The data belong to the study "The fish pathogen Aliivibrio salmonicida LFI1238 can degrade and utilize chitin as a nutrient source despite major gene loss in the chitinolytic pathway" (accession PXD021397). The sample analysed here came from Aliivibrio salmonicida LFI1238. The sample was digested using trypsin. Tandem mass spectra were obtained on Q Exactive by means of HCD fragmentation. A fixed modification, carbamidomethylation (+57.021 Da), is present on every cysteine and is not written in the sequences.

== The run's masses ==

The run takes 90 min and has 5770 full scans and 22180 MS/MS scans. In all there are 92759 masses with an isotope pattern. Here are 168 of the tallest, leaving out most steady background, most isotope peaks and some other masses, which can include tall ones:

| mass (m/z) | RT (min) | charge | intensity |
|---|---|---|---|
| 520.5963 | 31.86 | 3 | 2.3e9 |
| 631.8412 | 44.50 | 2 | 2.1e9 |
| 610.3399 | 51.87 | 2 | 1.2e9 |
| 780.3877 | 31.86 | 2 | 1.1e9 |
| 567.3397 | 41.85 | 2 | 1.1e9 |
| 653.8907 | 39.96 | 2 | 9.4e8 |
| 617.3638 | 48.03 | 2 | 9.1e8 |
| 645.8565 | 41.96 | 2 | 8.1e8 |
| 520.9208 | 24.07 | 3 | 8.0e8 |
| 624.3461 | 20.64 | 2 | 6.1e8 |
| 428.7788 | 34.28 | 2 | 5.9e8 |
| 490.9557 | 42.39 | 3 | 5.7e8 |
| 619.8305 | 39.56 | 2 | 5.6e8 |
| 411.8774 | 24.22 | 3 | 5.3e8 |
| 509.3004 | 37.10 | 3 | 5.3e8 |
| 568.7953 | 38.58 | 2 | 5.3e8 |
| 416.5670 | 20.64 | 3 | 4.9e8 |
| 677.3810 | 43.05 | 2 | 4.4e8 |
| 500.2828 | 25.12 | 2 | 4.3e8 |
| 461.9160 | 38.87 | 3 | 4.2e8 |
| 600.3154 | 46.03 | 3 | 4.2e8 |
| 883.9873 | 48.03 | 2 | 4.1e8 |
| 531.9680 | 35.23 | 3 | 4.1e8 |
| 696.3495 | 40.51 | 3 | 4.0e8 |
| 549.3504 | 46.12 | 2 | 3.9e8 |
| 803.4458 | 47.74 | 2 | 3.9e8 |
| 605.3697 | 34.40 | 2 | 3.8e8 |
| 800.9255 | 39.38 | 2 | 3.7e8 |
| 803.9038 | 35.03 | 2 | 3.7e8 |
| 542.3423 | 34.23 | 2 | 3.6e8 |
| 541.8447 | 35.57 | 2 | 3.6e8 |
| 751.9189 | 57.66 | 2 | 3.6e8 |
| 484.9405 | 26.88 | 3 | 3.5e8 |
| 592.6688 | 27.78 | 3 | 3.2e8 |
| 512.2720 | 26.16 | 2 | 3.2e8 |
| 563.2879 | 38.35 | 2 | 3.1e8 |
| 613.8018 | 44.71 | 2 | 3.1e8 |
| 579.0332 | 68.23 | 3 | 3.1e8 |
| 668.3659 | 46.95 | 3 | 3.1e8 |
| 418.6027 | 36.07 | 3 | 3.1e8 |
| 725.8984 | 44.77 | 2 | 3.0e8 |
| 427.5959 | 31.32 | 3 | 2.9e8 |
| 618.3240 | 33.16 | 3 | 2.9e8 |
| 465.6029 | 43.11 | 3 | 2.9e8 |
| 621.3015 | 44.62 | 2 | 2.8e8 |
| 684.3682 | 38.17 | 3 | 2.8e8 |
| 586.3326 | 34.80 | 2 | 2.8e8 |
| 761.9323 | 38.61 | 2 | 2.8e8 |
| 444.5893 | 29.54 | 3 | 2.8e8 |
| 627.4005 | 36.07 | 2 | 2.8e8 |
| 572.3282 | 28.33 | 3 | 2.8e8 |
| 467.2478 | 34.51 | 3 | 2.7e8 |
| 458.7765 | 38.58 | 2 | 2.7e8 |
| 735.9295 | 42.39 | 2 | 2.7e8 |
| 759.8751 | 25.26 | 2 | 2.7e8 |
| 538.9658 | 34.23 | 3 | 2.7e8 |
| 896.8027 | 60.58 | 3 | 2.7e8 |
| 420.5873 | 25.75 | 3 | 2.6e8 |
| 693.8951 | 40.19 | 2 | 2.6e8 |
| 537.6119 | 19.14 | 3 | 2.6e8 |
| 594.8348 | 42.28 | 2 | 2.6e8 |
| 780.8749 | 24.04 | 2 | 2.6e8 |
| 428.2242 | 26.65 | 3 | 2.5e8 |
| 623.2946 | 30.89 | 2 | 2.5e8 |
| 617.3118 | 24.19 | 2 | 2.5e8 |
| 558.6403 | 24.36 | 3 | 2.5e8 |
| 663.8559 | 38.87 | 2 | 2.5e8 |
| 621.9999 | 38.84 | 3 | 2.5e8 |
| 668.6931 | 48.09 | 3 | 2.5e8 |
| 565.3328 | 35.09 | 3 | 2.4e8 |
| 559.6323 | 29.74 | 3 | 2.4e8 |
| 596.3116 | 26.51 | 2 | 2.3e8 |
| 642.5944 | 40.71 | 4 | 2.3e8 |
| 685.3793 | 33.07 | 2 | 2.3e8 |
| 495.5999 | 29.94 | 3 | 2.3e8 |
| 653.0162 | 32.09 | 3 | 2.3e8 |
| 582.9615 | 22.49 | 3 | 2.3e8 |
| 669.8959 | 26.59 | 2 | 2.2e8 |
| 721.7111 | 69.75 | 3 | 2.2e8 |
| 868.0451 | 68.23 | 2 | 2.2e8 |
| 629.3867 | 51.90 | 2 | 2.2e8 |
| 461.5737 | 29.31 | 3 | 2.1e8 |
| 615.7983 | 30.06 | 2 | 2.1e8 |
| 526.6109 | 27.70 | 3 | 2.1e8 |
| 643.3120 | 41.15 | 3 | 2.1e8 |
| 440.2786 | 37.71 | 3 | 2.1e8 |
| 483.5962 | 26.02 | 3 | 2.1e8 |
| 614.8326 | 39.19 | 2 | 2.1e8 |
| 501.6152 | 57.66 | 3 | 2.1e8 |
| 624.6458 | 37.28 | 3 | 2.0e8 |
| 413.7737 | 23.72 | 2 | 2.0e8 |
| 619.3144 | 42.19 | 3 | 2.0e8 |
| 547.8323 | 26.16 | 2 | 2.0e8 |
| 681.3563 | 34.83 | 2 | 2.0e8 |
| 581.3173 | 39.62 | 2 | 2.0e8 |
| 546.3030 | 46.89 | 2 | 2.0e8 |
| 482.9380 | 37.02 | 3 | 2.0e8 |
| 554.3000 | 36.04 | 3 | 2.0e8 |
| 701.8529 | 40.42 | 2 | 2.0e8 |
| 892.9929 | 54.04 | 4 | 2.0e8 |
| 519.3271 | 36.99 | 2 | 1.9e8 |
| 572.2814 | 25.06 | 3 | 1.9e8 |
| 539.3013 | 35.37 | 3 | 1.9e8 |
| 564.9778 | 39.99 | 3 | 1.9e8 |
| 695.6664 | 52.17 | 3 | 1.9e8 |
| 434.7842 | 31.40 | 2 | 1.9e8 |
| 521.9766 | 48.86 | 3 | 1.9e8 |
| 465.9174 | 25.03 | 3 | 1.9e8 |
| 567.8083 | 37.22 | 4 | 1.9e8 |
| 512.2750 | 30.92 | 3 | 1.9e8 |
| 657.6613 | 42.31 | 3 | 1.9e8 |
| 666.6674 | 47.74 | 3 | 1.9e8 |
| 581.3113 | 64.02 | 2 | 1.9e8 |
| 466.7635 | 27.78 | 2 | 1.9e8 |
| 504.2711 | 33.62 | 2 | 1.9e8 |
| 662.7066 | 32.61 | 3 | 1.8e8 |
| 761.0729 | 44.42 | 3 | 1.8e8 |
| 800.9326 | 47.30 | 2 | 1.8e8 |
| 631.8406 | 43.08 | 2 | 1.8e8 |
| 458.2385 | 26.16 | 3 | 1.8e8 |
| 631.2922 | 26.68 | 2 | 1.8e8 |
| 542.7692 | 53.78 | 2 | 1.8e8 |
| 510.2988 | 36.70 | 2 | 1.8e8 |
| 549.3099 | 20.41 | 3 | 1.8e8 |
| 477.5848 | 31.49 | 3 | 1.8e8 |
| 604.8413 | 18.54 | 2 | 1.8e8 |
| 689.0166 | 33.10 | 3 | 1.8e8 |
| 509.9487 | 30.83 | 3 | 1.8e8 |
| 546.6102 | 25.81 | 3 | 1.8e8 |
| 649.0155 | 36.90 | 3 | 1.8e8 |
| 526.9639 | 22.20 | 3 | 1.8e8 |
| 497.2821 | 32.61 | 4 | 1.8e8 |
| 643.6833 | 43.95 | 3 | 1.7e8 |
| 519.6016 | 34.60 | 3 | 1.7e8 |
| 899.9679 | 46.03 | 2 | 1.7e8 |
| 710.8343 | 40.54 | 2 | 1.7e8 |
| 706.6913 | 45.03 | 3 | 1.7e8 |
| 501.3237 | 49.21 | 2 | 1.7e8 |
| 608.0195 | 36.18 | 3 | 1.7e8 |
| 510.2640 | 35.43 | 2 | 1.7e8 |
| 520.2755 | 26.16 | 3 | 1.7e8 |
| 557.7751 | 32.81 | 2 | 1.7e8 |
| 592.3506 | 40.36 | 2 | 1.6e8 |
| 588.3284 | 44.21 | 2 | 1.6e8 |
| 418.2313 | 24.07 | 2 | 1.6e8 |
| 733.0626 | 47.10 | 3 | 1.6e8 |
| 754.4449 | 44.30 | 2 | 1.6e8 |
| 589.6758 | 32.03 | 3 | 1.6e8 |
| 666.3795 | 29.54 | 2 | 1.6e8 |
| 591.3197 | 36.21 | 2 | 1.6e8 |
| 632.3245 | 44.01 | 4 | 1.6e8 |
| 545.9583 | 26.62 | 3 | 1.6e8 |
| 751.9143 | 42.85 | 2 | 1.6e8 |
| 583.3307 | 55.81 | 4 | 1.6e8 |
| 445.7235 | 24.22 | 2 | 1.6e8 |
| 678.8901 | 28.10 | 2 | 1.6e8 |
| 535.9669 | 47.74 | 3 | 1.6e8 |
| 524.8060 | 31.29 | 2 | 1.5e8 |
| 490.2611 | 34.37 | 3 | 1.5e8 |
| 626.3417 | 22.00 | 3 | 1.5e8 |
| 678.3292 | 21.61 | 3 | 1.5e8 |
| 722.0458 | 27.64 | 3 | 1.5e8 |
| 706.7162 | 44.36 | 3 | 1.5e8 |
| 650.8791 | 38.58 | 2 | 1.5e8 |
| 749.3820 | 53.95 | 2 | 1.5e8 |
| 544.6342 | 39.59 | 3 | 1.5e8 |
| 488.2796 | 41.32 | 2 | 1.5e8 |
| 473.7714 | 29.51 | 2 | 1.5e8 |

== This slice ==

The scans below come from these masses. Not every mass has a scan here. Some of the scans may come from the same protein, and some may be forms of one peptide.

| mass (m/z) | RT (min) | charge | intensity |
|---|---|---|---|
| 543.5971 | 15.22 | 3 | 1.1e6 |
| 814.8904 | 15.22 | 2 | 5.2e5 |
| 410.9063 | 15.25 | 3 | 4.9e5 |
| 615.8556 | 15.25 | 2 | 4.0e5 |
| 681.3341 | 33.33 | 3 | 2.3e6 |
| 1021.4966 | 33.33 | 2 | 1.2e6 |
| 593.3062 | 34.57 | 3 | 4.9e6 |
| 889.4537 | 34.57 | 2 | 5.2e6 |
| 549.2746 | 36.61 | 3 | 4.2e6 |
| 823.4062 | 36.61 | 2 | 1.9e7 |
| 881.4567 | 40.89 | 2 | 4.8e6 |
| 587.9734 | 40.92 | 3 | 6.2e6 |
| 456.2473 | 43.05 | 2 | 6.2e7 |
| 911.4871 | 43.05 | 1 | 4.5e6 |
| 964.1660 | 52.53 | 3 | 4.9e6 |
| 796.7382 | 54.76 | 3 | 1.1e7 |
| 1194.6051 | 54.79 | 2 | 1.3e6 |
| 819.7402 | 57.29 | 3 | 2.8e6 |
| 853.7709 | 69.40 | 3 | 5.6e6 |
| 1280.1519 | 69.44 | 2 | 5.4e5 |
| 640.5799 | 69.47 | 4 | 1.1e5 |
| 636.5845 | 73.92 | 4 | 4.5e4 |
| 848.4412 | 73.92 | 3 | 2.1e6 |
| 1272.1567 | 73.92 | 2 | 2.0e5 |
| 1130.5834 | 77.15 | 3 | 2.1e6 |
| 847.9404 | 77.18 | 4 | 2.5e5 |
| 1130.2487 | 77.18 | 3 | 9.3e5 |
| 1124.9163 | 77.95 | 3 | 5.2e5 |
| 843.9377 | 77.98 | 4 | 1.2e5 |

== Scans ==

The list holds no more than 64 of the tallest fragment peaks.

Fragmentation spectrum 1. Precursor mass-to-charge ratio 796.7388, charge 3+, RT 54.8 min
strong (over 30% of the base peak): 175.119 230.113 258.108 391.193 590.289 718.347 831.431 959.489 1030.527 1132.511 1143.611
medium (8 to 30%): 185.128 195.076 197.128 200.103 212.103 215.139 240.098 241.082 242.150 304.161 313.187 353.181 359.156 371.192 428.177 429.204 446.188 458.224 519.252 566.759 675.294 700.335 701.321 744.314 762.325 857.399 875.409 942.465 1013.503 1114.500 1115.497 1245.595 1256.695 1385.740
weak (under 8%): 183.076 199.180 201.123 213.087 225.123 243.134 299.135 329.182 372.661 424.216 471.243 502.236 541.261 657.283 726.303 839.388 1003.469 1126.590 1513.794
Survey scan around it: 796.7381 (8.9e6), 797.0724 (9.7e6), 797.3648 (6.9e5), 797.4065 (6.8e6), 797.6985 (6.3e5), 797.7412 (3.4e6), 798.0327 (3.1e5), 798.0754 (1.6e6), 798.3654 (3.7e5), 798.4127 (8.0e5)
Proposed peptide: TQESTQSIQEIIAQLQAQSER
Confidence: 0.99
Source protein: Methyl-accepting chemotaxis protein (VSAL_I1636, B6EMD7)
Ions assigned:
ion	m/z
y_1 +R	175.119
y_2 +E	304.161
y_3 +S	391.193
y_4 +Q	519.252
y_5 +A	590.289
y_6 +Q	718.347
y_7 +L	831.431
y_8 +Q	959.489
y_9 +A	1030.527
y_10 +I	1143.611
y_11 +I	1256.695
y_12 +E	1385.740
y_13 +Q	1513.794
b_2 +TQ	230.113
b_3 +E	359.156
b_4 +S	446.188
b_6 +TQ	675.294
b_7 +S	762.325
b_8 +I	875.409
b_9 +Q	1003.469
b_10 +E	1132.511
b_11 +I	1245.595
y_6-H2O	700.335
y_6-NH3	701.321
y_8-NH3	942.465
y_8-H2O++	471.243
y_9-NH3	1013.503
y_10-NH3	1126.590
b_2-H2O	212.103
b_2-NH3	213.087
b_4-H2O	428.177
b_6-H2O	657.283
b_7-H2O	744.314
b_8-H2O	857.399
b_10-H2O	1114.500
int. IA	185.128
int. AQ	200.103
int. SI	201.123
int. EI-CO	215.139
int. EI-H2O	225.123
int. QE-H2O	240.098
int. IQ	242.150
int. EI	243.134
int. QE	258.108
int. IAQ	313.187
int. QSI	329.182
int. IQE-H2O	353.181
int. IQE	371.192
int. SIQE	458.224
b_10-H2O iso1	1115.497

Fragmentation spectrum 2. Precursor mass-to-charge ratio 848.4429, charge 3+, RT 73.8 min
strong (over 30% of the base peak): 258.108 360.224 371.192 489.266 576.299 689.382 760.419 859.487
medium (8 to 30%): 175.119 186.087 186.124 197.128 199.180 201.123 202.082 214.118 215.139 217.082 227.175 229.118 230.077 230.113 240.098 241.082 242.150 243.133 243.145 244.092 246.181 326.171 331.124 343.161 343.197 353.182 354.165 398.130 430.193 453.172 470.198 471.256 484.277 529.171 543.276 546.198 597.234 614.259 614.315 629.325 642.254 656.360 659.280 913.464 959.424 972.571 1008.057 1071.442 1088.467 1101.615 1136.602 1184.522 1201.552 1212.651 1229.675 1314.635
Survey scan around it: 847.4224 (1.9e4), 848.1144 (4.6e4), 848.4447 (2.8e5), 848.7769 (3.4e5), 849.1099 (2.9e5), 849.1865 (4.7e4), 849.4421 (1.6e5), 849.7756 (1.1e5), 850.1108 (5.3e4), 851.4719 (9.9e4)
Proposed peptide: ANDNMISNVELIQELVALSENVK
Confidence: 0.99
Source protein: Methyl-accepting chemotaxis protein (VSAL_I1636, B6EMD7)
Ions assigned:
ion	m/z
y_2 +VK	246.181
y_3 +N	360.224
y_4 +E	489.266
y_5 +S	576.299
y_6 +L	689.382
y_7 +A	760.419
y_8 +V	859.487
y_9 +L	972.571
y_10 +E	1101.615
y_11 +Q	1229.675
b_2 +AN	186.087
b_5 +DNM	546.198
b_6 +I	659.280
b_9 +SNV	959.424
b_10 +E	1088.467
b_11 +L	1201.552
b_12 +I	1314.635
y_3-NH3	343.197
y_4-H2O	471.256
y_11-NH3	1212.651
b_4-NH3	398.130
b_5-NH3	529.171
b_6-NH3	642.254
b_10-NH3	1071.442
b_11-NH3	1184.522
int. NV-CO	186.124
int. LI-CO	199.180
int. IS	201.123
int. SN	202.082
int. NV	214.118
int. EL-CO	215.139
int. SE	217.082
int. LI	227.175
int. VE	229.118
int. ND	230.077
int. QE-CO	230.113
int. QE-H2O	240.098
int. IQ	242.150
int. EL	243.133
int. EN	244.092
int. QE	258.108
int. SEN	331.124
int. NVE	343.161
int. IQE-H2O	353.182
int. IQE	371.192
int. SNVE	430.193
int. ELIQ	484.277

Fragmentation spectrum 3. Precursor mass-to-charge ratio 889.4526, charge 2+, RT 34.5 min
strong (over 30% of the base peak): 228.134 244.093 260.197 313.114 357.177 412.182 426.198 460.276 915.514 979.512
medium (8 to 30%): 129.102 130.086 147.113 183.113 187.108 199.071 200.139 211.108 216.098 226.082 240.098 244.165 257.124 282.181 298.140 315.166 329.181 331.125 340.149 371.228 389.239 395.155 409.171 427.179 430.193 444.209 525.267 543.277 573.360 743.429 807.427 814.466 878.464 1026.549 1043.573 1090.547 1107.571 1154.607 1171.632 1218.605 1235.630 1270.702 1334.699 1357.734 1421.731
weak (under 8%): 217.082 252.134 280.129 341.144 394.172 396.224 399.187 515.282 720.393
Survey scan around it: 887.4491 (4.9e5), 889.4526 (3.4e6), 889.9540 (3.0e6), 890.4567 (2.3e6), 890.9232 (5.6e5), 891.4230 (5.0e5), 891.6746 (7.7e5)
Proposed peptide: INESVQQTASM[Oxidation]IAELK
Confidence: 0.99
Source protein: Methyl-accepting chemotaxis protein (VSAL_I1636, B6EMD7)
Ions assigned:
ion	m/z
y_1 +K	147.113
y_2 +L	260.197
y_3 +E	389.239
y_4 +A	460.276
y_5 +I	573.360
y_6 +M[Oxidation]	720.393
y_7 +S	807.427
y_8 +A	878.464
y_9 +T	979.512
y_10 +Q	1107.571
y_11 +Q	1235.630
y_12 +V	1334.699
y_13 +S	1421.731
b_2 +IN	228.134
b_3 +E	357.177
b_4 +S	444.209
b_5 +V	543.277
y_1-H2O	129.102
y_1-NH3	130.086
y_3-H2O	371.228
y_7-CH4SO	743.429
y_8-CH4SO	814.466
y_9-CH4SO	915.514
y_10-CH4SO	1043.573
y_10-NH3	1090.547
y_11-CH4SO	1171.632
y_11-NH3	1218.605
y_12-CH4SO	1270.702
y_13-CH4SO	1357.734
b_2-NH3	211.108
b_3-NH3	340.149
b_4-H2O	426.198
b_4-NH3	427.179
b_5-H2O	525.267
a_2	200.139
a_3	329.181
a_5	515.282
int. SV	187.108
int. ES-H2O	199.071
int. NE-CO	216.098
int. ES	217.082
int. NE-H2O	226.082
int. NE	244.093
int. QQ	257.124
int. NES-H2O	313.114
int. SVQ	315.166
int. NES	331.125
int. NESV	430.193

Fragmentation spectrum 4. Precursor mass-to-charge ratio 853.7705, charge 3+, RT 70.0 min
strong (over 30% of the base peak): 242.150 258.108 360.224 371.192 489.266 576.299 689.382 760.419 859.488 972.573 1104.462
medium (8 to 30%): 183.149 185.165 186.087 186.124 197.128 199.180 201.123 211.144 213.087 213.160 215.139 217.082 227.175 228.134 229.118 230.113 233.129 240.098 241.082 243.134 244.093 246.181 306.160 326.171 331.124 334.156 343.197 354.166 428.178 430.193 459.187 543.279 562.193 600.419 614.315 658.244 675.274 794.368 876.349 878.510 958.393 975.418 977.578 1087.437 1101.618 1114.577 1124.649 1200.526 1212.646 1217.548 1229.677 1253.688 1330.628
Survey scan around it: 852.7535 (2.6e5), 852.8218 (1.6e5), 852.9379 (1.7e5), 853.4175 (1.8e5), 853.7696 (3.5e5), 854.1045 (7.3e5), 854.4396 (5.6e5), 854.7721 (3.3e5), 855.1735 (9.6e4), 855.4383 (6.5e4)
Compared with scan 2, the neutral mass is about 15.98 Da heavier. Recurring here: scan 2's y_4, y_5, y_6, y_7, y_8, y_9, y_10 and y_11. Moved by the same mass: scan 2's b_5 to 562.193, b_6 to 675.274, b_9 to 975.418, b_10 to 1104.462, b_11 to 1217.548.
Proposed peptide: ANDNM[Oxidation]ISNVELIQELVALSENVK
Confidence: 0.99
Source protein: Methyl-accepting chemotaxis protein (VSAL_I1636, B6EMD7)
Ions assigned:
ion	m/z
y_2 +VK	246.181
y_3 +N	360.224
y_4 +E	489.266
y_5 +S	576.299
y_6 +L	689.382
y_7 +A	760.419
y_8 +V	859.488
y_9 +L	972.573
y_10 +E	1101.618
y_11 +Q	1229.677
b_2 +AN	186.087
b_5 +DNM[Oxidation]	562.193
b_6 +I	675.274
b_8 +SN	876.349
b_9 +V	975.418
b_10 +E	1104.462
b_11 +L	1217.548
b_12 +I	1330.628
y_3-NH3	343.197
y_11-NH3	1212.646
b_6-NH3	658.244
b_9-NH3	958.393
b_10-NH3	1087.437
b_11-NH3	1200.526
int. LV-CO	185.165
int. LI-CO	199.180
int. IS	201.123
int. LV	213.160
int. EL-CO	215.139
int. SE	217.082
int. LI	227.175
int. VE	229.118
int. QE-CO	230.113
int. QE-H2O	240.098
int. IQ	242.150
int. EL	243.134
int. EN	244.093
int. QE	258.108
int. SEN	331.124
int. IQE	371.192
int. SNVE	430.193

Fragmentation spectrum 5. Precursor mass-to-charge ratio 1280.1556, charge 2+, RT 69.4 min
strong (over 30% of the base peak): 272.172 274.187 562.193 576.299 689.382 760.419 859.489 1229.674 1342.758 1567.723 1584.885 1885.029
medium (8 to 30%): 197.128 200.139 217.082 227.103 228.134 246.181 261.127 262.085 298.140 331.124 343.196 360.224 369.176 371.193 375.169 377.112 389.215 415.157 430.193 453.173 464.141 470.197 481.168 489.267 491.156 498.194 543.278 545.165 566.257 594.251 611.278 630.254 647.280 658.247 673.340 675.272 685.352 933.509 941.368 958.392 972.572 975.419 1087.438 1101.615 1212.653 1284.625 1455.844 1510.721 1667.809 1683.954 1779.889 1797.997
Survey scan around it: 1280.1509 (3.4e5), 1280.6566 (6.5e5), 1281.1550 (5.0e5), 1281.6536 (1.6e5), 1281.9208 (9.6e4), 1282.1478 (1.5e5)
The same neutral mass as scan 4, at another charge. Recurring here: that scan's y_4, y_5, y_6, y_7, y_8, y_9, y_10 and y_11.
Proposed peptide: ANDNM[Oxidation]ISNVELIQELVALSENVK
Confidence: 0.99
Source protein: Methyl-accepting chemotaxis protein (VSAL_I1636, B6EMD7)
Ions assigned:
ion	m/z
y_2 +VK	246.181
y_3 +N	360.224
y_4 +E	489.267
y_5 +S	576.299
y_6 +L	689.382
y_7 +A	760.419
y_8 +V	859.489
y_9 +L	972.572
y_10 +E	1101.615
y_11 +Q	1229.674
y_12 +I	1342.758
y_13 +L	1455.844
y_14 +E	1584.885
y_15 +V	1683.954
y_16 +N	1797.997
y_17 +S	1885.029
b_4	415.157
b_5 +M[Oxidation]	562.193
b_6 +I	675.272
b_9 +SNV	975.419
y_3-NH3	343.196
y_11-NH3	1212.653
b_5-CH4SO	498.194
b_5-NH3	545.165
b_6-CH4SO	611.278
b_6-NH3	658.247
b_9-NH3	958.392
b_10-NH3	1087.438
a_6	647.280
int. SE	217.082
int. M[Oxidation]I	261.127
int. NM[Oxidation]	262.085
int. SEN	331.124
int. IQE	371.193
int. NM[Oxidation]I	375.169
int. DNM[Oxidation]	377.112
int. SNVE	430.193
int. NDNM[Oxidation]	491.156

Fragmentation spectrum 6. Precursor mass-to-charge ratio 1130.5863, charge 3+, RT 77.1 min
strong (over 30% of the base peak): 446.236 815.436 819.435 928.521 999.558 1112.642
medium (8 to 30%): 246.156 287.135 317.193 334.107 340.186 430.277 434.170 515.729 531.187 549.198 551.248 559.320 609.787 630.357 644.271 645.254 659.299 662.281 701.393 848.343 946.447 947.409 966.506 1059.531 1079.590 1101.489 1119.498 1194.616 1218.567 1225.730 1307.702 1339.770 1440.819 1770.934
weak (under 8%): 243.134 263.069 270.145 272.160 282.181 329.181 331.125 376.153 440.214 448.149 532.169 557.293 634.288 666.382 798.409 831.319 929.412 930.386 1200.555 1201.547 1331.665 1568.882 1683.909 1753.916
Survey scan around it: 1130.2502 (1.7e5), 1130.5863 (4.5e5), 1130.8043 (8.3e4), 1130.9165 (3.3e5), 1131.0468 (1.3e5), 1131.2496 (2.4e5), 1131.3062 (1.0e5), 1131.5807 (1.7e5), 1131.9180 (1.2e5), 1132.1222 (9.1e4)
Proposed peptide: TNAM[Oxidation]DIGEVTAVISSISDQTNLLALNAAIEAAR selected as M+1
Confidence: 0.99
Source protein: Methyl-accepting chemotaxis protein (VSAL_I1636, B6EMD7)
Ions assigned:
ion	m/z
y_2 +AR	246.156
y_3 +A	317.193
y_4 +E	446.236
y_5 +I	559.320
y_6 +A	630.357
y_7 +A	701.393
y_8 +N	815.436
y_9 +L	928.521
y_10 +A	999.558
y_11 +L	1112.642
y_12 +L	1225.730
y_13 +N	1339.770
y_14 +T	1440.819
y_15 +Q	1568.882
y_16 +D	1683.909
y_17 +S	1770.934
b_3 +TNA	287.135
b_4 +M[Oxidation]	434.170
b_5 +D	549.198
b_6 +I	662.281
b_8 +GE	848.343
b_9 +V	947.409
b_11 +TA	1119.498
b_12 +V	1218.567
y_8-NH3	798.409
y_17-NH3	1753.916
b_5-H2O	531.187
b_5-NH3	532.169
b_6-H2O	644.271
b_6-NH3	645.254
b_8-NH3	831.319
b_9-NH3	930.386
b_11-H2O	1101.489
b_12-H2O	1200.555
b_12-NH3	1201.547
a_6	634.288
int. IE	243.134
int. M[Oxidation]D	263.069
int. VTA	272.160
int. TNL	329.181
int. SDQ	331.125
int. AM[Oxidation]D	334.107
int. M[Oxidation]DI	376.153
int. NAM[Oxidation]D	448.149

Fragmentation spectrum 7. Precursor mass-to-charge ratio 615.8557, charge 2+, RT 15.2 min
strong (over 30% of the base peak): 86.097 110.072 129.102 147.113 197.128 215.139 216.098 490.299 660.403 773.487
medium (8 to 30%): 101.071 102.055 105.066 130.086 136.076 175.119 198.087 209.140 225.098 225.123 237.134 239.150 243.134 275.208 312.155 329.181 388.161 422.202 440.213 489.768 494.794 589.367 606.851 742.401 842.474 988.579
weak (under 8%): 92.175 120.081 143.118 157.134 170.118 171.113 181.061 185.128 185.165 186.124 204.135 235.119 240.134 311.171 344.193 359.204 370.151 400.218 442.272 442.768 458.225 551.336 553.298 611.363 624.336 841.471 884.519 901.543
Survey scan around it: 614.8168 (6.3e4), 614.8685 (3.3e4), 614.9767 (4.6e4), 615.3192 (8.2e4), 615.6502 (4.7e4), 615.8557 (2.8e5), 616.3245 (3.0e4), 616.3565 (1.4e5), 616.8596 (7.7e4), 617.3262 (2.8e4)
Proposed peptide: ELSQLAVSQKK
Confidence: 0.99
Source protein: Methyl-accepting chemotaxis protein (VSAL_I1636, B6EMD7)
Ions assigned:
ion	m/z
y_1 +K	147.113
y_2 +K	275.208
y_4 +SQ	490.299
y_5 +V	589.367
y_6 +A	660.403
y_7 +L	773.487
y_8 +Q	901.543
y_9 +S	988.579
y_9++	494.794
y_10++ +L	551.336
b_2 +EL	243.134
b_4 +SQ	458.225
y_1-H2O	129.102
y_1-NH3	130.086
y_8-NH3	884.519
y_8-H2O++	442.272
y_8-NH3++	442.768
b_2-H2O	225.123
b_3-H2O	312.155
b_4-H2O	440.213
b_5-H2O	553.298
b_6-H2O	624.336
a_1	102.055
a_2	215.139
p-H2O++	606.851
int. AV-CO	143.118
int. LA-CO	157.134
int. AV	171.113
int. LA	185.128
int. SQ-H2O	198.087
int. SQ	216.098
int. LSQ-H2O	311.171
int. LSQ	329.181
int. SQK	344.193
int. SQLA	400.218
L/I immonium	86.097
Q immonium	101.071
Probable second peptide in the scan: YSHVMHLVSR (2+), giving y_1 175.119, b_3 388.161, y_5 611.363, y_6 742.401, y_7 841.471

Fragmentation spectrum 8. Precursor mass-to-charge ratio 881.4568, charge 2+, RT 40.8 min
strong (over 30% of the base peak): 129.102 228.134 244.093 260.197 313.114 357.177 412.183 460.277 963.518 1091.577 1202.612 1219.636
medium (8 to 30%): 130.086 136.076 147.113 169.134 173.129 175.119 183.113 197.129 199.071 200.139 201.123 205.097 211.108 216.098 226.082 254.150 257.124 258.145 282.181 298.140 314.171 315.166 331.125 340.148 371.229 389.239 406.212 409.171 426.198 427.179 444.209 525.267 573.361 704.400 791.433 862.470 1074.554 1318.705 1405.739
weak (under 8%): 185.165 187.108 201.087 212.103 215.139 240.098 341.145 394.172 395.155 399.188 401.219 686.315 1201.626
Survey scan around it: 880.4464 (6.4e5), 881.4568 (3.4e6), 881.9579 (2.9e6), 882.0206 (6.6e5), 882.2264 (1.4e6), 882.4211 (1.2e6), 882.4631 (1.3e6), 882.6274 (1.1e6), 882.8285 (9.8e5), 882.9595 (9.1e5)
Relative to scan 3, the neutral mass is about 15.99 Da lighter. Shared peaks include scan 3's b_2, b_3, b_4, y_1, y_2, y_3, y_4 and y_5. Shifted by that mass: scan 3's y_6 to 704.400, y_7 to 791.433, y_8 to 862.470, y_9 to 963.518, y_10 to 1091.577.
Proposed peptide: INESVQQTASMIAELK
Confidence: 0.99
Source protein: Methyl-accepting chemotaxis protein (VSAL_I1636, B6EMD7)
Ions assigned:
ion	m/z
y_1 +K	147.113
y_2 +L	260.197
y_3 +E	389.239
y_4 +A	460.277
y_5 +I	573.361
y_6 +M	704.400
y_7 +S	791.433
y_8 +A	862.470
y_9 +T	963.518
y_10 +Q	1091.577
y_11 +Q	1219.636
y_12 +V	1318.705
y_13 +S	1405.739
b_2 +IN	228.134
b_3 +E	357.177
b_4 +S	444.209
y_1-H2O	129.102
y_1-NH3	130.086
y_3-H2O	371.229
y_10-NH3	1074.554
y_11-H2O	1201.626
y_11-NH3	1202.612
b_2-NH3	211.108
b_3-NH3	340.148
b_4-H2O	426.198
b_4-NH3	427.179
b_5-H2O	525.267
a_2	200.139
int. SV	187.108
int. AE	201.087
int. NE-CO	216.098
int. NE-H2O	226.082
int. NE	244.093
int. QQ	257.124
int. NES-H2O	313.114
int. IAE	314.171
int. SVQ	315.166
int. NES	331.125

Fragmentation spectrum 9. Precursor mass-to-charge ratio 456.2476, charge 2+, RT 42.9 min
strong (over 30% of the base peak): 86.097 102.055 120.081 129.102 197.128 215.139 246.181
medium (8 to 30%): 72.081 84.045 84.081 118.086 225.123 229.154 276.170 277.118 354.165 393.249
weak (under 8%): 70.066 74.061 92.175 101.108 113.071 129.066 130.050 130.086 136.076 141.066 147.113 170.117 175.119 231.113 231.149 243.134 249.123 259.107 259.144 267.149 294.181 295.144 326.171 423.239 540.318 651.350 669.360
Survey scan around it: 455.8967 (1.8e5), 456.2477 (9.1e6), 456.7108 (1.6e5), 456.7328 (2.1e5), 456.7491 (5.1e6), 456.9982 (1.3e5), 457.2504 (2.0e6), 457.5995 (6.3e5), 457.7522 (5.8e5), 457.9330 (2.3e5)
Proposed peptide: ELEFFKV
Confidence: 0.99
Source protein: Methyl-accepting chemotaxis protein (VSAL_I1636, B6EMD7)
Ions assigned:
ion	m/z
y_1 +V	118.086
y_2 +K	246.181
y_3 +F	393.249
y_4 +F	540.318
y_5 +E	669.360
b_2 +EL	243.134
y_2-NH3	229.154
y_5-H2O	651.350
b_2-H2O	225.123
b_3-H2O	354.165
a_1	102.055
a_2	215.139
int. EF-CO	249.123
int. EF-H2O	259.107
int. FF-CO	267.149
int. FK	276.170
int. EF	277.118
int. FF	295.144
int. FFK	423.239
V immonium	72.081
E-H2O immonium	84.045
K-NH3 immonium	84.081
L/I immonium	86.097
K immonium	101.108
F immonium	120.081

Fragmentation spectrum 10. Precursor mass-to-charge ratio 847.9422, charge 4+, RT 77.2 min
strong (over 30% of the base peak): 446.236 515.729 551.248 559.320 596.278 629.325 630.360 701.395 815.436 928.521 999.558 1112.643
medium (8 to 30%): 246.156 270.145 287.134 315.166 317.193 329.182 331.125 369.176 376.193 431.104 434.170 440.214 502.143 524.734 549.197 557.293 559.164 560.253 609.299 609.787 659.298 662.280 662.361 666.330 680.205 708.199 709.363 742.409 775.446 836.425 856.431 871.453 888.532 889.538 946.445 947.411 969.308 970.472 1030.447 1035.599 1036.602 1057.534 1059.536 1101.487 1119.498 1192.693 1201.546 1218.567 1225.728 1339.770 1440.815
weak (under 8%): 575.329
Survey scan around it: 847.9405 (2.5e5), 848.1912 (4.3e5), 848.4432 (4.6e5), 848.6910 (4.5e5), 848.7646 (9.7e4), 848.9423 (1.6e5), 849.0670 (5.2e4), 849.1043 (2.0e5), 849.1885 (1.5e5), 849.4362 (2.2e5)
Proposed peptide: TNAM[Oxidation]DIGEVTAVISSISDQTNLLALNAAIEAAR
Confidence: 0.90
Source protein: Methyl-accepting chemotaxis protein (VSAL_I1636, B6EMD7)
Ions assigned:
ion	m/z
y_2 +AR	246.156
y_3 +A	317.193
y_4 +E	446.236
y_5 +I	559.320
y_6 +A	630.360
y_7 +A	701.395
y_8 +N	815.436
y_9 +L	928.521
y_10 +A	999.558
y_11 +L	1112.643
y_12 +L	1225.728
y_13 +N	1339.770
y_14 +T	1440.815
b_3 +TNA	287.134
b_4 +M[Oxidation]	434.170
b_5 +D	549.197
b_6 +I	662.280
b_9 +GEV	947.411
b_11 +TA	1119.498
b_12 +V	1218.567
b_10-H2O	1030.447
b_11-H2O	1101.487
b_12-NH3	1201.546
int. TNL	329.182
int. SDQ	331.125

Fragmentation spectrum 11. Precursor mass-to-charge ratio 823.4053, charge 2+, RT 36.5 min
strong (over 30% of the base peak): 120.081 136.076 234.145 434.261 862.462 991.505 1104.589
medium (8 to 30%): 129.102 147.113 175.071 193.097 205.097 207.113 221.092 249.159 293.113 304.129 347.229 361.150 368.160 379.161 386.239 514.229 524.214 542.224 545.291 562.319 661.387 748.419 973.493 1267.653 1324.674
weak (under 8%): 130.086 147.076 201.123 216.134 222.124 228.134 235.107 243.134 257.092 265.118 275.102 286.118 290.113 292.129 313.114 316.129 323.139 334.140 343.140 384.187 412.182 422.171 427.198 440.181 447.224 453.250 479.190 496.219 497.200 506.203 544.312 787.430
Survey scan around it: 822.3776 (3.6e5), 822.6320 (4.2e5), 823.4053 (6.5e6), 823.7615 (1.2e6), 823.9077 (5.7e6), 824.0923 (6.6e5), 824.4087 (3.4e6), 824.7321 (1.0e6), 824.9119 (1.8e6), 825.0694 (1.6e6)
Proposed peptide: SSFGYIENSVQSISK
Confidence: 0.99
Source protein: Methyl-accepting chemotaxis protein (VSAL_I1636, B6EMD7)
Ions assigned:
ion	m/z
y_1 +K	147.113
y_2 +S	234.145
y_3 +I	347.229
y_4 +S	434.261
y_5 +Q	562.319
y_6 +V	661.387
y_7 +S	748.419
y_8 +N	862.462
y_9 +E	991.505
y_10 +I	1104.589
y_11 +Y	1267.653
y_12 +G	1324.674
b_2 +SS	175.071
b_4 +FG	379.161
b_5 +Y	542.224
y_1-H2O	129.102
y_1-NH3	130.086
y_2-H2O	216.134
y_5-H2O	544.312
y_5-NH3	545.291
y_9-H2O	973.493
b_3-H2O	304.129
b_4-H2O	361.150
b_5-H2O	524.214
a_2	147.076
a_5	514.229
int. GY-CO	193.097
int. SI	201.123
int. FG	205.097
int. SF-CO	207.113
int. GY	221.092
int. VQ	228.134
int. SF	235.107
int. IE	243.134
int. SFG	292.129
int. FGY	368.160
F immonium	120.081
Y immonium	136.076

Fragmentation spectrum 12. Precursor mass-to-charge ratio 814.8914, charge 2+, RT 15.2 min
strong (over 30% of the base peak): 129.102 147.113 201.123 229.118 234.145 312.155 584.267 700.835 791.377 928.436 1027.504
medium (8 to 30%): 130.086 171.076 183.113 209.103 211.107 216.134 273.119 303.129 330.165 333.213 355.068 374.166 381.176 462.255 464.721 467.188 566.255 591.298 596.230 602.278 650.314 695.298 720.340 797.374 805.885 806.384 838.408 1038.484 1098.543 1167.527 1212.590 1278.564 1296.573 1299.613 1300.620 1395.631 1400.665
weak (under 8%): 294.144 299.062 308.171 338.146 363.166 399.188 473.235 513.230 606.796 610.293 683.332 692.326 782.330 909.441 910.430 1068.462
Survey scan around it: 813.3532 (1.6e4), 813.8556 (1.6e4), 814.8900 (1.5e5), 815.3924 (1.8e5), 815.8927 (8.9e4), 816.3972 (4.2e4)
Proposed peptide: EVTSNAVHAEEEVSK
Confidence: 0.99
Source protein: Methyl-accepting chemotaxis protein (VSAL_I1636, B6EMD7)
Ions assigned:
ion	m/z
y_1 +K	147.113
y_2 +S	234.145
y_3 +V	333.213
y_4 +E	462.255
y_5 +E	591.298
y_6 +E	720.340
y_7 +A	791.377
y_8 +H	928.436
y_8++	464.721
y_9 +V	1027.504
y_10 +A	1098.543
y_11 +N	1212.590
y_11++	606.796
y_12 +S	1299.613
y_12++	650.314
y_13 +T	1400.665
y_13++	700.835
b_2 +EV	229.118
b_3 +T	330.165
b_6 +SNA	602.278
b_8 +VH	838.408
b_9 +A	909.441
b_10 +E	1038.484
b_11 +E	1167.527
b_11++	584.267
b_12 +E	1296.573
b_13 +V	1395.631
y_1-H2O	129.102
y_1-NH3	130.086
y_2-H2O	216.134
y_8-H2O	910.430
y_13-NH3++	692.326
b_2-H2O	211.107
b_3-H2O	312.155
b_4-H2O	399.188
b_5-H2O	513.230
b_7-H2O	683.332
b_12-H2O	1278.564
a_2	201.123
p-H2O++	805.885
p-NH3++	806.384
int. HA	209.103
int. SNA	273.119
int. TSN	303.129
int. AVH	308.171
int. HAE	338.146
int. TSNA	374.166
int. HAEE	467.188
y_12 iso1	1300.620

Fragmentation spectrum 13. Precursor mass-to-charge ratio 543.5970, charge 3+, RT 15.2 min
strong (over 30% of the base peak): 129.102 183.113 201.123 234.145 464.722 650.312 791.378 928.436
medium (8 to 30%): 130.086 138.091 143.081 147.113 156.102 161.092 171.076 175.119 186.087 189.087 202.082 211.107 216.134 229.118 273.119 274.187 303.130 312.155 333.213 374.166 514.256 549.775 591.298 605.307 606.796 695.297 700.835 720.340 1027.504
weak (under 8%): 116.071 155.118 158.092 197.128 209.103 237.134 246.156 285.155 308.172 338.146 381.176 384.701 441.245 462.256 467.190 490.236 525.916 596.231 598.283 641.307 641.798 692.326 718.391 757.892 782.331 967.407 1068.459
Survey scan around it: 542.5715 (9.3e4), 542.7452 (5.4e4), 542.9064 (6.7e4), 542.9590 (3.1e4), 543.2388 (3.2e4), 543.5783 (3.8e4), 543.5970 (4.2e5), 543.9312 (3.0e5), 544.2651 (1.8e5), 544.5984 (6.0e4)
The same neutral mass as scan 12, at another charge and at about the same time. Shared peaks include scan 12's y_6, y_7, y_8, y_8++, y_9, y_11++, y_12++ and y_13++.
Proposed peptide: EVTSNAVHAEEEVSK
Confidence: 0.99
Source protein: Methyl-accepting chemotaxis protein (VSAL_I1636, B6EMD7)
Ions assigned:
ion	m/z
y_1 +K	147.113
y_2 +S	234.145
y_3 +V	333.213
y_4 +E	462.256
y_5 +E	591.298
y_6 +E	720.340
y_7 +A	791.378
y_8 +H	928.436
y_8++	464.722
y_9 +V	1027.504
y_9++	514.256
y_10++ +A	549.775
y_11++ +N	606.796
y_12++ +S	650.312
y_13++ +T	700.835
b_2 +EV	229.118
y_1-H2O	129.102
y_1-NH3	130.086
y_2-H2O	216.134
y_11-NH3++	598.283
y_12-H2O++	641.307
y_12-NH3++	641.798
y_13-NH3++	692.326
b_2-H2O	211.107
b_3-H2O	312.155
a_2	201.123
int. NA-CO	158.092
int. TS-CO	161.092
int. TS-H2O	171.076
int. NA	186.087
int. TS	189.087
int. SN	202.082
int. HA	209.103
int. VH	237.134
int. SNA	273.119
int. NAV	285.155
int. TSN	303.130
int. AVH	308.172
int. HAE	338.146
int. TSNA	374.166
int. HAEE	467.190

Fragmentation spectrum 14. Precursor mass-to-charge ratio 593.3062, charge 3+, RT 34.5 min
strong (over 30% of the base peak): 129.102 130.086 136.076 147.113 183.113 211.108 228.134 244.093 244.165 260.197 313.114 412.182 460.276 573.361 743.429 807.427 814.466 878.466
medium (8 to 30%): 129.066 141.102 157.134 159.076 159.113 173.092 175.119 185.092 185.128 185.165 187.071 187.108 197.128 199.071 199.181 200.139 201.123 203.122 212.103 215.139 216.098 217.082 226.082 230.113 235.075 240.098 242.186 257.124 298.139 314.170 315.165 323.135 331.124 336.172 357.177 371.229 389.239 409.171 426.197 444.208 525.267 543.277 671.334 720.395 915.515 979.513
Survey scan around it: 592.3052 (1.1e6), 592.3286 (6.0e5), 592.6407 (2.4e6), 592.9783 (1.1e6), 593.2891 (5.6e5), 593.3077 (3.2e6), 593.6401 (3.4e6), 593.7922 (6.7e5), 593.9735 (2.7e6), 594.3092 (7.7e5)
The same neutral mass as scan 3, at another charge and at about the same time. The peaks in common include scan 3's y_2, y_3, y_4, y_5, y_6, y_7, y_8 and y_9.
Proposed peptide: INESVQQTASM[Oxidation]IAELK
Confidence: 0.99
Source protein: Methyl-accepting chemotaxis protein (VSAL_I1636, B6EMD7)
Ions assigned:
ion	m/z
y_1 +K	147.113
y_2 +L	260.197
y_3 +E	389.239
y_4 +A	460.276
y_5 +I	573.361
y_6 +M[Oxidation]	720.395
y_7 +S	807.427
y_8 +A	878.466
y_9 +T	979.513
b_2 +IN	228.134
b_3 +E	357.177
b_4 +S	444.208
b_5 +V	543.277
b_6 +Q	671.334
y_1-H2O	129.102
y_1-NH3	130.086
y_2-H2O	242.186
y_3-H2O	371.229
y_7-CH4SO	743.429
y_8-CH4SO	814.466
y_9-CH4SO	915.515
b_2-NH3	211.108
b_4-H2O	426.197
b_5-H2O	525.267
a_2	200.139
int. IA-CO	157.134
int. AS	159.076
int. SV-CO	159.113
int. TA	173.092
int. IA	185.128
int. SV	187.108
int. ES-H2O	199.071
int. QT-H2O	212.103
int. NE-CO	216.098
int. ES	217.082
int. NE-H2O	226.082
int. QT	230.113
int. SM[Oxidation]	235.075
int. NE	244.093
int. QQ	257.124
int. NES-H2O	313.114
int. IAE	314.170
int. SVQ	315.165
int. NES	331.124

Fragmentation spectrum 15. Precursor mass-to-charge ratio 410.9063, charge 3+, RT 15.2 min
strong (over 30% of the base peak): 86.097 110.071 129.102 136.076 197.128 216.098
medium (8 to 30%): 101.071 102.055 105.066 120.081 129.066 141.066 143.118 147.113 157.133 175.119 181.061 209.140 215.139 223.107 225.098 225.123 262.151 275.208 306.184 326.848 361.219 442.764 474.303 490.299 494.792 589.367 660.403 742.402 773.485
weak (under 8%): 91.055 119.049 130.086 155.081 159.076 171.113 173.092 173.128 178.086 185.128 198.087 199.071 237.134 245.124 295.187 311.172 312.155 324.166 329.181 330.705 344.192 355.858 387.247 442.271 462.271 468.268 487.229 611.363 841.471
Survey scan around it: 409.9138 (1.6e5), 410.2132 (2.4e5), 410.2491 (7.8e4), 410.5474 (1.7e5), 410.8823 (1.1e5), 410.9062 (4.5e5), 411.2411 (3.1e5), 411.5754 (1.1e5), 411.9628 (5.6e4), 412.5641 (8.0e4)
The same neutral mass as scan 7, at another charge and at about the same time. Shared peaks include that scan's y_1, y_2, y_4, y_5, y_6, y_7 and y_9++.
Proposed peptide: ELSQLAVSQKK
Confidence: 0.99
Source protein: Methyl-accepting chemotaxis protein (VSAL_I1636, B6EMD7)
Ions assigned:
ion	m/z
y_1 +K	147.113
y_2 +K	275.208
y_4 +SQ	490.299
y_5 +V	589.367
y_5++	295.187
y_6 +A	660.403
y_6++	330.705
y_7 +L	773.485
y_7++	387.247
y_9++ +SQ	494.792
y_1-H2O	129.102
y_1-NH3	130.086
y_8-H2O++	442.271
y_8-NH3++	442.764
b_2-H2O	225.123
b_3-H2O	312.155
a_1	102.055
a_2	215.139
int. LSQ-H2O	311.172
int. LSQ	329.181
int. SQK	344.192
L/I immonium	86.097
Q immonium	101.071
Probable second peptide in the scan: YSHVMHLVSR (3+), giving y_1 175.119, y_2 262.151, y_3 361.219, y_4 474.303, b_4 487.229, y_5 611.363, y_6 742.402, y_7 841.471

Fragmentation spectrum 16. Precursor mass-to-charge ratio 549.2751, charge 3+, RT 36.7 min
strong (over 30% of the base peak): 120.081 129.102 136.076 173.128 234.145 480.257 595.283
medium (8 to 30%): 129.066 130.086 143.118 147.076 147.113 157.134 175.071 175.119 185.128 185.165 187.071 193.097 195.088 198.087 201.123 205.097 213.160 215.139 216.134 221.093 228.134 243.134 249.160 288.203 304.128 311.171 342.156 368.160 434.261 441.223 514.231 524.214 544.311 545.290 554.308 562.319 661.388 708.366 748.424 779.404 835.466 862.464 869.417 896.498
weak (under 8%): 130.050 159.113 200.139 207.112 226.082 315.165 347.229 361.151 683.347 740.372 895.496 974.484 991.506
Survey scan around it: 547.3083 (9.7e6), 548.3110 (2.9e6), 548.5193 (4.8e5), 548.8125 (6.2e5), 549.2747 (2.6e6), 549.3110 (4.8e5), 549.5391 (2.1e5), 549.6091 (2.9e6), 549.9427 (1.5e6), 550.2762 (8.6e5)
The same neutral mass as scan 11, at another charge and at about the same time. Recurring here: scan 11's y_2, y_3, y_4, y_5, y_6, y_7, y_8 and y_9.
Proposed peptide: SSFGYIENSVQSISK
Confidence: 0.99
Source protein: Methyl-accepting chemotaxis protein (VSAL_I1636, B6EMD7)
Ions assigned:
ion	m/z
y_1 +K	147.113
y_2 +S	234.145
y_3 +I	347.229
y_4 +S	434.261
y_5 +Q	562.319
y_6 +V	661.388
y_7 +S	748.424
y_8 +N	862.464
y_9 +E	991.506
b_2 +SS	175.071
y_1-H2O	129.102
y_1-NH3	130.086
y_2-H2O	216.134
y_5-H2O	544.311
y_5-NH3	545.290
y_9-NH3	974.484
b_3-H2O	304.128
b_4-H2O	361.151
b_5-H2O	524.214
a_2	147.076
int. SI-CO	173.128
int. GY-CO	193.097
int. VQ-CO	200.139
int. SI	201.123
int. FG	205.097
int. IE-CO	215.139
int. GY	221.093
int. VQ	228.134
int. IE	243.134
int. SVQ	315.165
int. FGY	368.160
F immonium	120.081
Y immonium	136.076
Probable second peptide in the scan: HGFVIEGEAIDSAFR (3+), giving y_1 175.119, b_2 195.088, b_3 342.156, b_4 441.223, y_4 480.257, b_5 554.308, y_5 595.283, b_6 683.347, y_6 708.366, b_7 740.372, y_7 779.404, b_8 869.417

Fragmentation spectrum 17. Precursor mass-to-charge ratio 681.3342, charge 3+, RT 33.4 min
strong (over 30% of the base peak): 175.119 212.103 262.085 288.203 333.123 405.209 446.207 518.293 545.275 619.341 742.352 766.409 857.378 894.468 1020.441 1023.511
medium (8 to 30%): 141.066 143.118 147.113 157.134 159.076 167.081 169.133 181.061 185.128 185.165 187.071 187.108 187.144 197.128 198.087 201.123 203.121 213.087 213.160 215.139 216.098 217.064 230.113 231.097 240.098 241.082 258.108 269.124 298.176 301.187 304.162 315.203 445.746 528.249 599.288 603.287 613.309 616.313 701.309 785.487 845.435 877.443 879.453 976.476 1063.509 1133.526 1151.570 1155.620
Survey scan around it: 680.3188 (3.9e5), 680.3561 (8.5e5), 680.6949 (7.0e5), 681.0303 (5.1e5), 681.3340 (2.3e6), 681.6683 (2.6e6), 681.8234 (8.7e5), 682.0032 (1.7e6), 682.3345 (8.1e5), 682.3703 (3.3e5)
Proposed peptide: M[Oxidation]NALVASTSQEQFTLTER
Confidence: 0.99
Source protein: Methyl-accepting chemotaxis protein (VSAL_I1636, B6EMD7)
Ions assigned:
ion	m/z
y_1 +R	175.119
y_2 +E	304.162
y_3 +T	405.209
y_4 +L	518.293
y_5 +T	619.341
y_6 +F	766.409
y_7 +Q	894.468
y_8 +E	1023.511
y_9 +Q	1151.570
b_2 +M[Oxidation]N	262.085
b_3 +A	333.123
b_4 +L	446.207
b_5 +V	545.275
b_6 +A	616.313
y_7-NH3	877.443
b_2-CH4SO	198.087
b_3-CH4SO	269.124
b_5-NH3	528.249
b_6-NH3	599.288
int. AL-CO	157.134
int. AL	185.128
int. LV-CO	185.165
int. TL-CO	187.144
int. TL-H2O	197.128
int. TE-H2O	213.087
int. LV	213.160
int. TL	215.139
int. SQ	216.098
int. TE	231.097
int. QE-H2O	240.098
int. QE	258.108
Probable second peptide in the scan: ASALYDEYFQR (2+), giving b_2 159.076, b_3 230.113, y_4 613.309, y_5 742.352, y_6 857.378, y_7 1020.441, y_8 1133.526

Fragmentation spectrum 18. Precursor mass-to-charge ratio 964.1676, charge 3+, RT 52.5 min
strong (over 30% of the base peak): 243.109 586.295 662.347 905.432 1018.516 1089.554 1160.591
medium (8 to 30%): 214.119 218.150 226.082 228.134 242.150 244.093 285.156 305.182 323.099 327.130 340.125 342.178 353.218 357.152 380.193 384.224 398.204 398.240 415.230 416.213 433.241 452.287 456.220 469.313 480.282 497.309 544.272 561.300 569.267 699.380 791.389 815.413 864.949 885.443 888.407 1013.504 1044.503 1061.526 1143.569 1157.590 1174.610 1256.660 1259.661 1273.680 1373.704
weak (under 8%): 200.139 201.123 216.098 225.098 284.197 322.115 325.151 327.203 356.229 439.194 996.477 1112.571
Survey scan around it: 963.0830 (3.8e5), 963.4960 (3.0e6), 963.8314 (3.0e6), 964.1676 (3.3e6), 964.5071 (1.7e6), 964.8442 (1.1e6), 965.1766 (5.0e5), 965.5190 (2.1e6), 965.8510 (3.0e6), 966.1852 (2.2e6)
Proposed peptide: IGLNVSNTFDLVNQNVAAINQ[Deamidated]TQQSAK selected as M+2
Confidence: 0.85
Source protein: Methyl-accepting chemotaxis protein (VSAL_I1636, B6EMD7)
Ions assigned:
ion	m/z
y_2 +AK	218.150
y_3 +S	305.182
y_4 +Q	433.241
y_5 +Q	561.300
y_6 +T	662.347
y_7 +Q[Deamidated]	791.389
y_8 +N	905.432
y_9 +I	1018.516
y_10 +A	1089.554
y_11 +A	1160.591
y_12 +V	1259.661
y_13 +N	1373.704
b_3 +IGL	284.197
b_4 +N	398.240
b_5 +V	497.309
b_10	1061.526
b_11 +L	1174.610
b_12 +V	1273.680
y_2-H2O	200.139
y_2-NH3	201.123
y_4-H2O	415.230
y_4-NH3	416.213
y_5-NH3	544.272
y_8-NH3	888.407
y_11-NH3	1143.569
b_5-NH3	480.282
b_10-NH3	1044.503
b_11-NH3	1157.590
b_12-NH3	1256.660
a_5	469.313
int. NV	214.119
int. NT	216.098
int. LN	228.134
int. VAA	242.150
int. NQ	243.109
int. NQ[Deamidated]	244.093
int. GLN	285.156
int. LNV	327.203
int. VNQ	342.178
int. NQN	357.152
int. GLNV	384.224
int. VNQN	456.220

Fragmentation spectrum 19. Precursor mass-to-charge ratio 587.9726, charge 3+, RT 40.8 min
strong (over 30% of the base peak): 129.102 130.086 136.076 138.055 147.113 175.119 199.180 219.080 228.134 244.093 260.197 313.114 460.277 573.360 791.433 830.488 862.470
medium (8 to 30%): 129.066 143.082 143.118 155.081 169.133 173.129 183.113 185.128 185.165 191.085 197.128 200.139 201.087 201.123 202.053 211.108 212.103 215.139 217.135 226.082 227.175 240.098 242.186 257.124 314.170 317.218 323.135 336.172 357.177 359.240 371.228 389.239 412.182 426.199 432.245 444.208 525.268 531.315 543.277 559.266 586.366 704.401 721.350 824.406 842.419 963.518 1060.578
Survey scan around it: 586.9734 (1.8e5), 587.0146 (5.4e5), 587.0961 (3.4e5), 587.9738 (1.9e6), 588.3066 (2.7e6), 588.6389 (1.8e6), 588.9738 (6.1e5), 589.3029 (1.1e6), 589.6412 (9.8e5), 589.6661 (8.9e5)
Same neutral mass as scan 8, at another charge and at about the same time. Recurring here: scan 8's y_2, y_3, y_4, y_5, y_6, y_7, y_8 and y_9.
Proposed peptide: INESVQQTASMIAELK
Confidence: 0.99
Source protein: Methyl-accepting chemotaxis protein (VSAL_I1636, B6EMD7)
Ions assigned:
ion	m/z
y_1 +K	147.113
y_2 +L	260.197
y_3 +E	389.239
y_4 +A	460.277
y_5 +I	573.360
y_6 +M	704.401
y_7 +S	791.433
y_8 +A	862.470
y_9 +T	963.518
b_2 +IN	228.134
b_3 +E	357.177
b_4 +S	444.208
b_5 +V	543.277
y_1-H2O	129.102
y_1-NH3	130.086
y_2-H2O	242.186
y_3-H2O	371.228
b_2-NH3	211.108
b_4-H2O	426.199
b_5-H2O	525.268
a_2	200.139
int. IAE	314.170

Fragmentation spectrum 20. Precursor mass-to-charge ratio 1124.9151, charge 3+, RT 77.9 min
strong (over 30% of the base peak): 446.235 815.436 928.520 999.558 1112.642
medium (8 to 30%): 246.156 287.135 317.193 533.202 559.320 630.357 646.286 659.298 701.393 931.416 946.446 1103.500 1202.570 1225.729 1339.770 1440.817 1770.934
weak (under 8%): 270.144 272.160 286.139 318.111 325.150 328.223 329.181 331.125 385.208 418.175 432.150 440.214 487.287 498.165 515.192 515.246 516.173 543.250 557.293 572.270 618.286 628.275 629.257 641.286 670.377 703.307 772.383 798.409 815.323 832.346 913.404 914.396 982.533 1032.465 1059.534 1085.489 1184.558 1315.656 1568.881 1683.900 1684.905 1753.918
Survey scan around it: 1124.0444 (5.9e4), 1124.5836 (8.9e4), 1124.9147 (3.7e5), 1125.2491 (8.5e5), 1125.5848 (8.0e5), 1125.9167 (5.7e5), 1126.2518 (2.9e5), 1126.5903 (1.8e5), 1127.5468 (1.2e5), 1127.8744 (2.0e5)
Against scan 10, this peptide measures about 16.02 Da lighter. The peaks in common include that scan's y_7, y_8, y_9, y_10, y_11, y_12, y_13 and y_14. Moved by the same mass: that scan's b_9 to 931.416, b_11 to 1103.500, b_12 to 1202.570.
Proposed peptide: TNAMDIGEVTAVISSISDQTNLLALNAAIEAAR
Confidence: 0.99
Source protein: Methyl-accepting chemotaxis protein (VSAL_I1636, B6EMD7)
Ions assigned:
ion	m/z
y_2 +AR	246.156
y_3 +A	317.193
y_4 +E	446.235
y_5 +I	559.320
y_6 +A	630.357
y_7 +A	701.393
y_8 +N	815.436
y_9 +L	928.520
y_10 +A	999.558
y_11 +L	1112.642
y_12 +L	1225.729
y_13 +N	1339.770
y_14 +T	1440.817
y_15 +Q	1568.881
y_16 +D	1683.900
y_17 +S	1770.934
b_3 +TNA	287.135
b_4 +M	418.175
b_5 +D	533.202
b_6 +I	646.286
b_7 +G	703.307
b_8 +E	832.346
b_9 +V	931.416
b_10 +T	1032.465
b_11 +A	1103.500
b_12 +V	1202.570
b_13 +I	1315.656
y_8-NH3	798.409
y_10-NH3	982.533
y_17-NH3	1753.918
b_5-H2O	515.192
b_5-NH3	516.173
b_6-H2O	628.275
b_6-NH3	629.257
b_8-NH3	815.323
b_9-H2O	913.404
b_9-NH3	914.396
b_11-H2O	1085.489
b_12-H2O	1184.558
int. VTA	272.160
int. DIG	286.139
int. AMD	318.111
int. TNL	329.181
int. SDQ	331.125
int. AAIE	385.208
y_16 iso1	1684.905

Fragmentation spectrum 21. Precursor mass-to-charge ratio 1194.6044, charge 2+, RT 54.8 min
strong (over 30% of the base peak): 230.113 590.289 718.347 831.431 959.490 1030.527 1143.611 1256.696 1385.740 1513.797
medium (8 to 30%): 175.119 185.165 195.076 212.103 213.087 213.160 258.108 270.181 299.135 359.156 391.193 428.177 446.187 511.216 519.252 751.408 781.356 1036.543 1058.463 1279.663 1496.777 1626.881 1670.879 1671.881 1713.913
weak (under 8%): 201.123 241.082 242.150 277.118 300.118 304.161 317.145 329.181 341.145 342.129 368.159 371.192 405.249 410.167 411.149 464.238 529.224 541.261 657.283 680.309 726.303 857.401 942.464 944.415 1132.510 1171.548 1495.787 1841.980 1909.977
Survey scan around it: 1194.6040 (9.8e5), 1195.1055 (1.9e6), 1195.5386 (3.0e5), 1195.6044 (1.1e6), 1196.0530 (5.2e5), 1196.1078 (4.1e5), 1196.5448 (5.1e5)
The same neutral mass as scan 1, in a different charge state and at about the same time. Shared peaks include that scan's y_6, y_7, y_8, y_9, y_10, y_11, y_12 and y_13.
Proposed peptide: TQESTQSIQEIIAQLQAQSER
Confidence: 0.99
Source protein: Methyl-accepting chemotaxis protein (VSAL_I1636, B6EMD7)
Ions assigned:
ion	m/z
y_1 +R	175.119
y_2 +E	304.161
y_3 +S	391.193
y_4 +Q	519.252
y_5 +A	590.289
y_6 +Q	718.347
y_7 +L	831.431
y_8 +Q	959.490
y_9 +A	1030.527
y_10 +I	1143.611
y_11 +I	1256.696
y_12 +E	1385.740
y_13 +Q	1513.797
y_14 +I	1626.881
y_15 +S	1713.913
y_16 +Q	1841.980
b_2 +TQ	230.113
b_3 +E	359.156
b_4 +S	446.187
b_10	1132.510
y_8-NH3	942.464
y_13-H2O	1495.787
y_13-NH3	1496.777
b_2-H2O	212.103
b_2-NH3	213.087
b_3-H2O	341.145
b_3-NH3	342.129
b_4-H2O	428.177
b_5-H2O	529.224
b_6-H2O	657.283
b_8-H2O	857.401
int. SI	201.123
int. IQ	242.150
int. QE	258.108
int. STQ-H2O	299.135
int. STQ	317.145
int. QSI	329.181
int. IQE	371.192

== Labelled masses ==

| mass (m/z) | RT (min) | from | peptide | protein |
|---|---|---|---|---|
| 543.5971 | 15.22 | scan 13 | EVTSNAVHAEEEVSK | Methyl-accepting chemotaxis protein (B6EMD7) |
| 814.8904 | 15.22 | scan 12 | EVTSNAVHAEEEVSK | Methyl-accepting chemotaxis protein (B6EMD7) |
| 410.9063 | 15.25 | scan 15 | ELSQLAVSQKK | Methyl-accepting chemotaxis protein (B6EMD7) |
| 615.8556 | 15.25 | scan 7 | ELSQLAVSQKK | Methyl-accepting chemotaxis protein (B6EMD7) |
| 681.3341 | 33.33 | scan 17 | M[Oxidation]NALVASTSQEQFTLTER | Methyl-accepting chemotaxis protein (B6EMD7) |
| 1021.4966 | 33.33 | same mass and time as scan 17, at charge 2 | M[Oxidation]NALVASTSQEQFTLTER | Methyl-accepting chemotaxis protein (B6EMD7) |
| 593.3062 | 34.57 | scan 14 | INESVQQTASM[Oxidation]IAELK | Methyl-accepting chemotaxis protein (B6EMD7) |
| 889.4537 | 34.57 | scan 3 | INESVQQTASM[Oxidation]IAELK | Methyl-accepting chemotaxis protein (B6EMD7) |
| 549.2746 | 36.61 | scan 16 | SSFGYIENSVQSISK | Methyl-accepting chemotaxis protein (B6EMD7) |
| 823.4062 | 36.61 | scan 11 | SSFGYIENSVQSISK | Methyl-accepting chemotaxis protein (B6EMD7) |
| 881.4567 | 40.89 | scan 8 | INESVQQTASMIAELK | Methyl-accepting chemotaxis protein (B6EMD7) |
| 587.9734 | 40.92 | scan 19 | INESVQQTASMIAELK | Methyl-accepting chemotaxis protein (B6EMD7) |
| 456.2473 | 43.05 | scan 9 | ELEFFKV | Methyl-accepting chemotaxis protein (B6EMD7) |
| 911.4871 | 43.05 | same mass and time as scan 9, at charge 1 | ELEFFKV | Methyl-accepting chemotaxis protein (B6EMD7) |
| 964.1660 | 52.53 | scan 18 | IGLNVSNTFDLVNQNVAAINQ[Deamidated]TQQSAK selected as M+2 | Methyl-accepting chemotaxis protein (B6EMD7) |
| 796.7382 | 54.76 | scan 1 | TQESTQSIQEIIAQLQAQSER | Methyl-accepting chemotaxis protein (B6EMD7) |
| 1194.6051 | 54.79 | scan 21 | TQESTQSIQEIIAQLQAQSER | Methyl-accepting chemotaxis protein (B6EMD7) |
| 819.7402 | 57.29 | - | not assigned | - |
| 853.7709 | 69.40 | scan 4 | ANDNM[Oxidation]ISNVELIQELVALSENVK | Methyl-accepting chemotaxis protein (B6EMD7) |
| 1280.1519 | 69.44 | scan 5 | ANDNM[Oxidation]ISNVELIQELVALSENVK | Methyl-accepting chemotaxis protein (B6EMD7) |
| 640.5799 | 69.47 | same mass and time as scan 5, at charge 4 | ANDNM[Oxidation]ISNVELIQELVALSENVK | Methyl-accepting chemotaxis protein (B6EMD7) |
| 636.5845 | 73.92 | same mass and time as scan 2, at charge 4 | ANDNMISNVELIQELVALSENVK | Methyl-accepting chemotaxis protein (B6EMD7) |
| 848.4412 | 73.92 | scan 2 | ANDNMISNVELIQELVALSENVK | Methyl-accepting chemotaxis protein (B6EMD7) |
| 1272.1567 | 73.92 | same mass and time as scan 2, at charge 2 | ANDNMISNVELIQELVALSENVK | Methyl-accepting chemotaxis protein (B6EMD7) |
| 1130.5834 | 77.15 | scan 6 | TNAM[Oxidation]DIGEVTAVISSISDQTNLLALNAAIEAAR selected as M+1 | Methyl-accepting chemotaxis protein (B6EMD7) |
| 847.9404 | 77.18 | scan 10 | TNAM[Oxidation]DIGEVTAVISSISDQTNLLALNAAIEAAR | Methyl-accepting chemotaxis protein (B6EMD7) |
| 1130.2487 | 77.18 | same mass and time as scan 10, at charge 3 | TNAM[Oxidation]DIGEVTAVISSISDQTNLLALNAAIEAAR | Methyl-accepting chemotaxis protein (B6EMD7) |
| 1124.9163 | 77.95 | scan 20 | TNAMDIGEVTAVISSISDQTNLLALNAAIEAAR | Methyl-accepting chemotaxis protein (B6EMD7) |
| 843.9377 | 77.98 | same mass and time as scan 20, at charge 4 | TNAMDIGEVTAVISSISDQTNLLALNAAIEAAR | Methyl-accepting chemotaxis protein (B6EMD7) |

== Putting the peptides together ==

- Scans 1, 2, 3, 4, 5, 6, 7, 8, 9, 10, 11, 12, 13, 14, 15, 16, 17, 18, 19, 20 and 21: 10 peptides of Methyl-accepting chemotaxis protein (VSAL_I1636, B6EMD7). These scans cover residues 320-334, 356-404 and 426-547 of its 547 residues.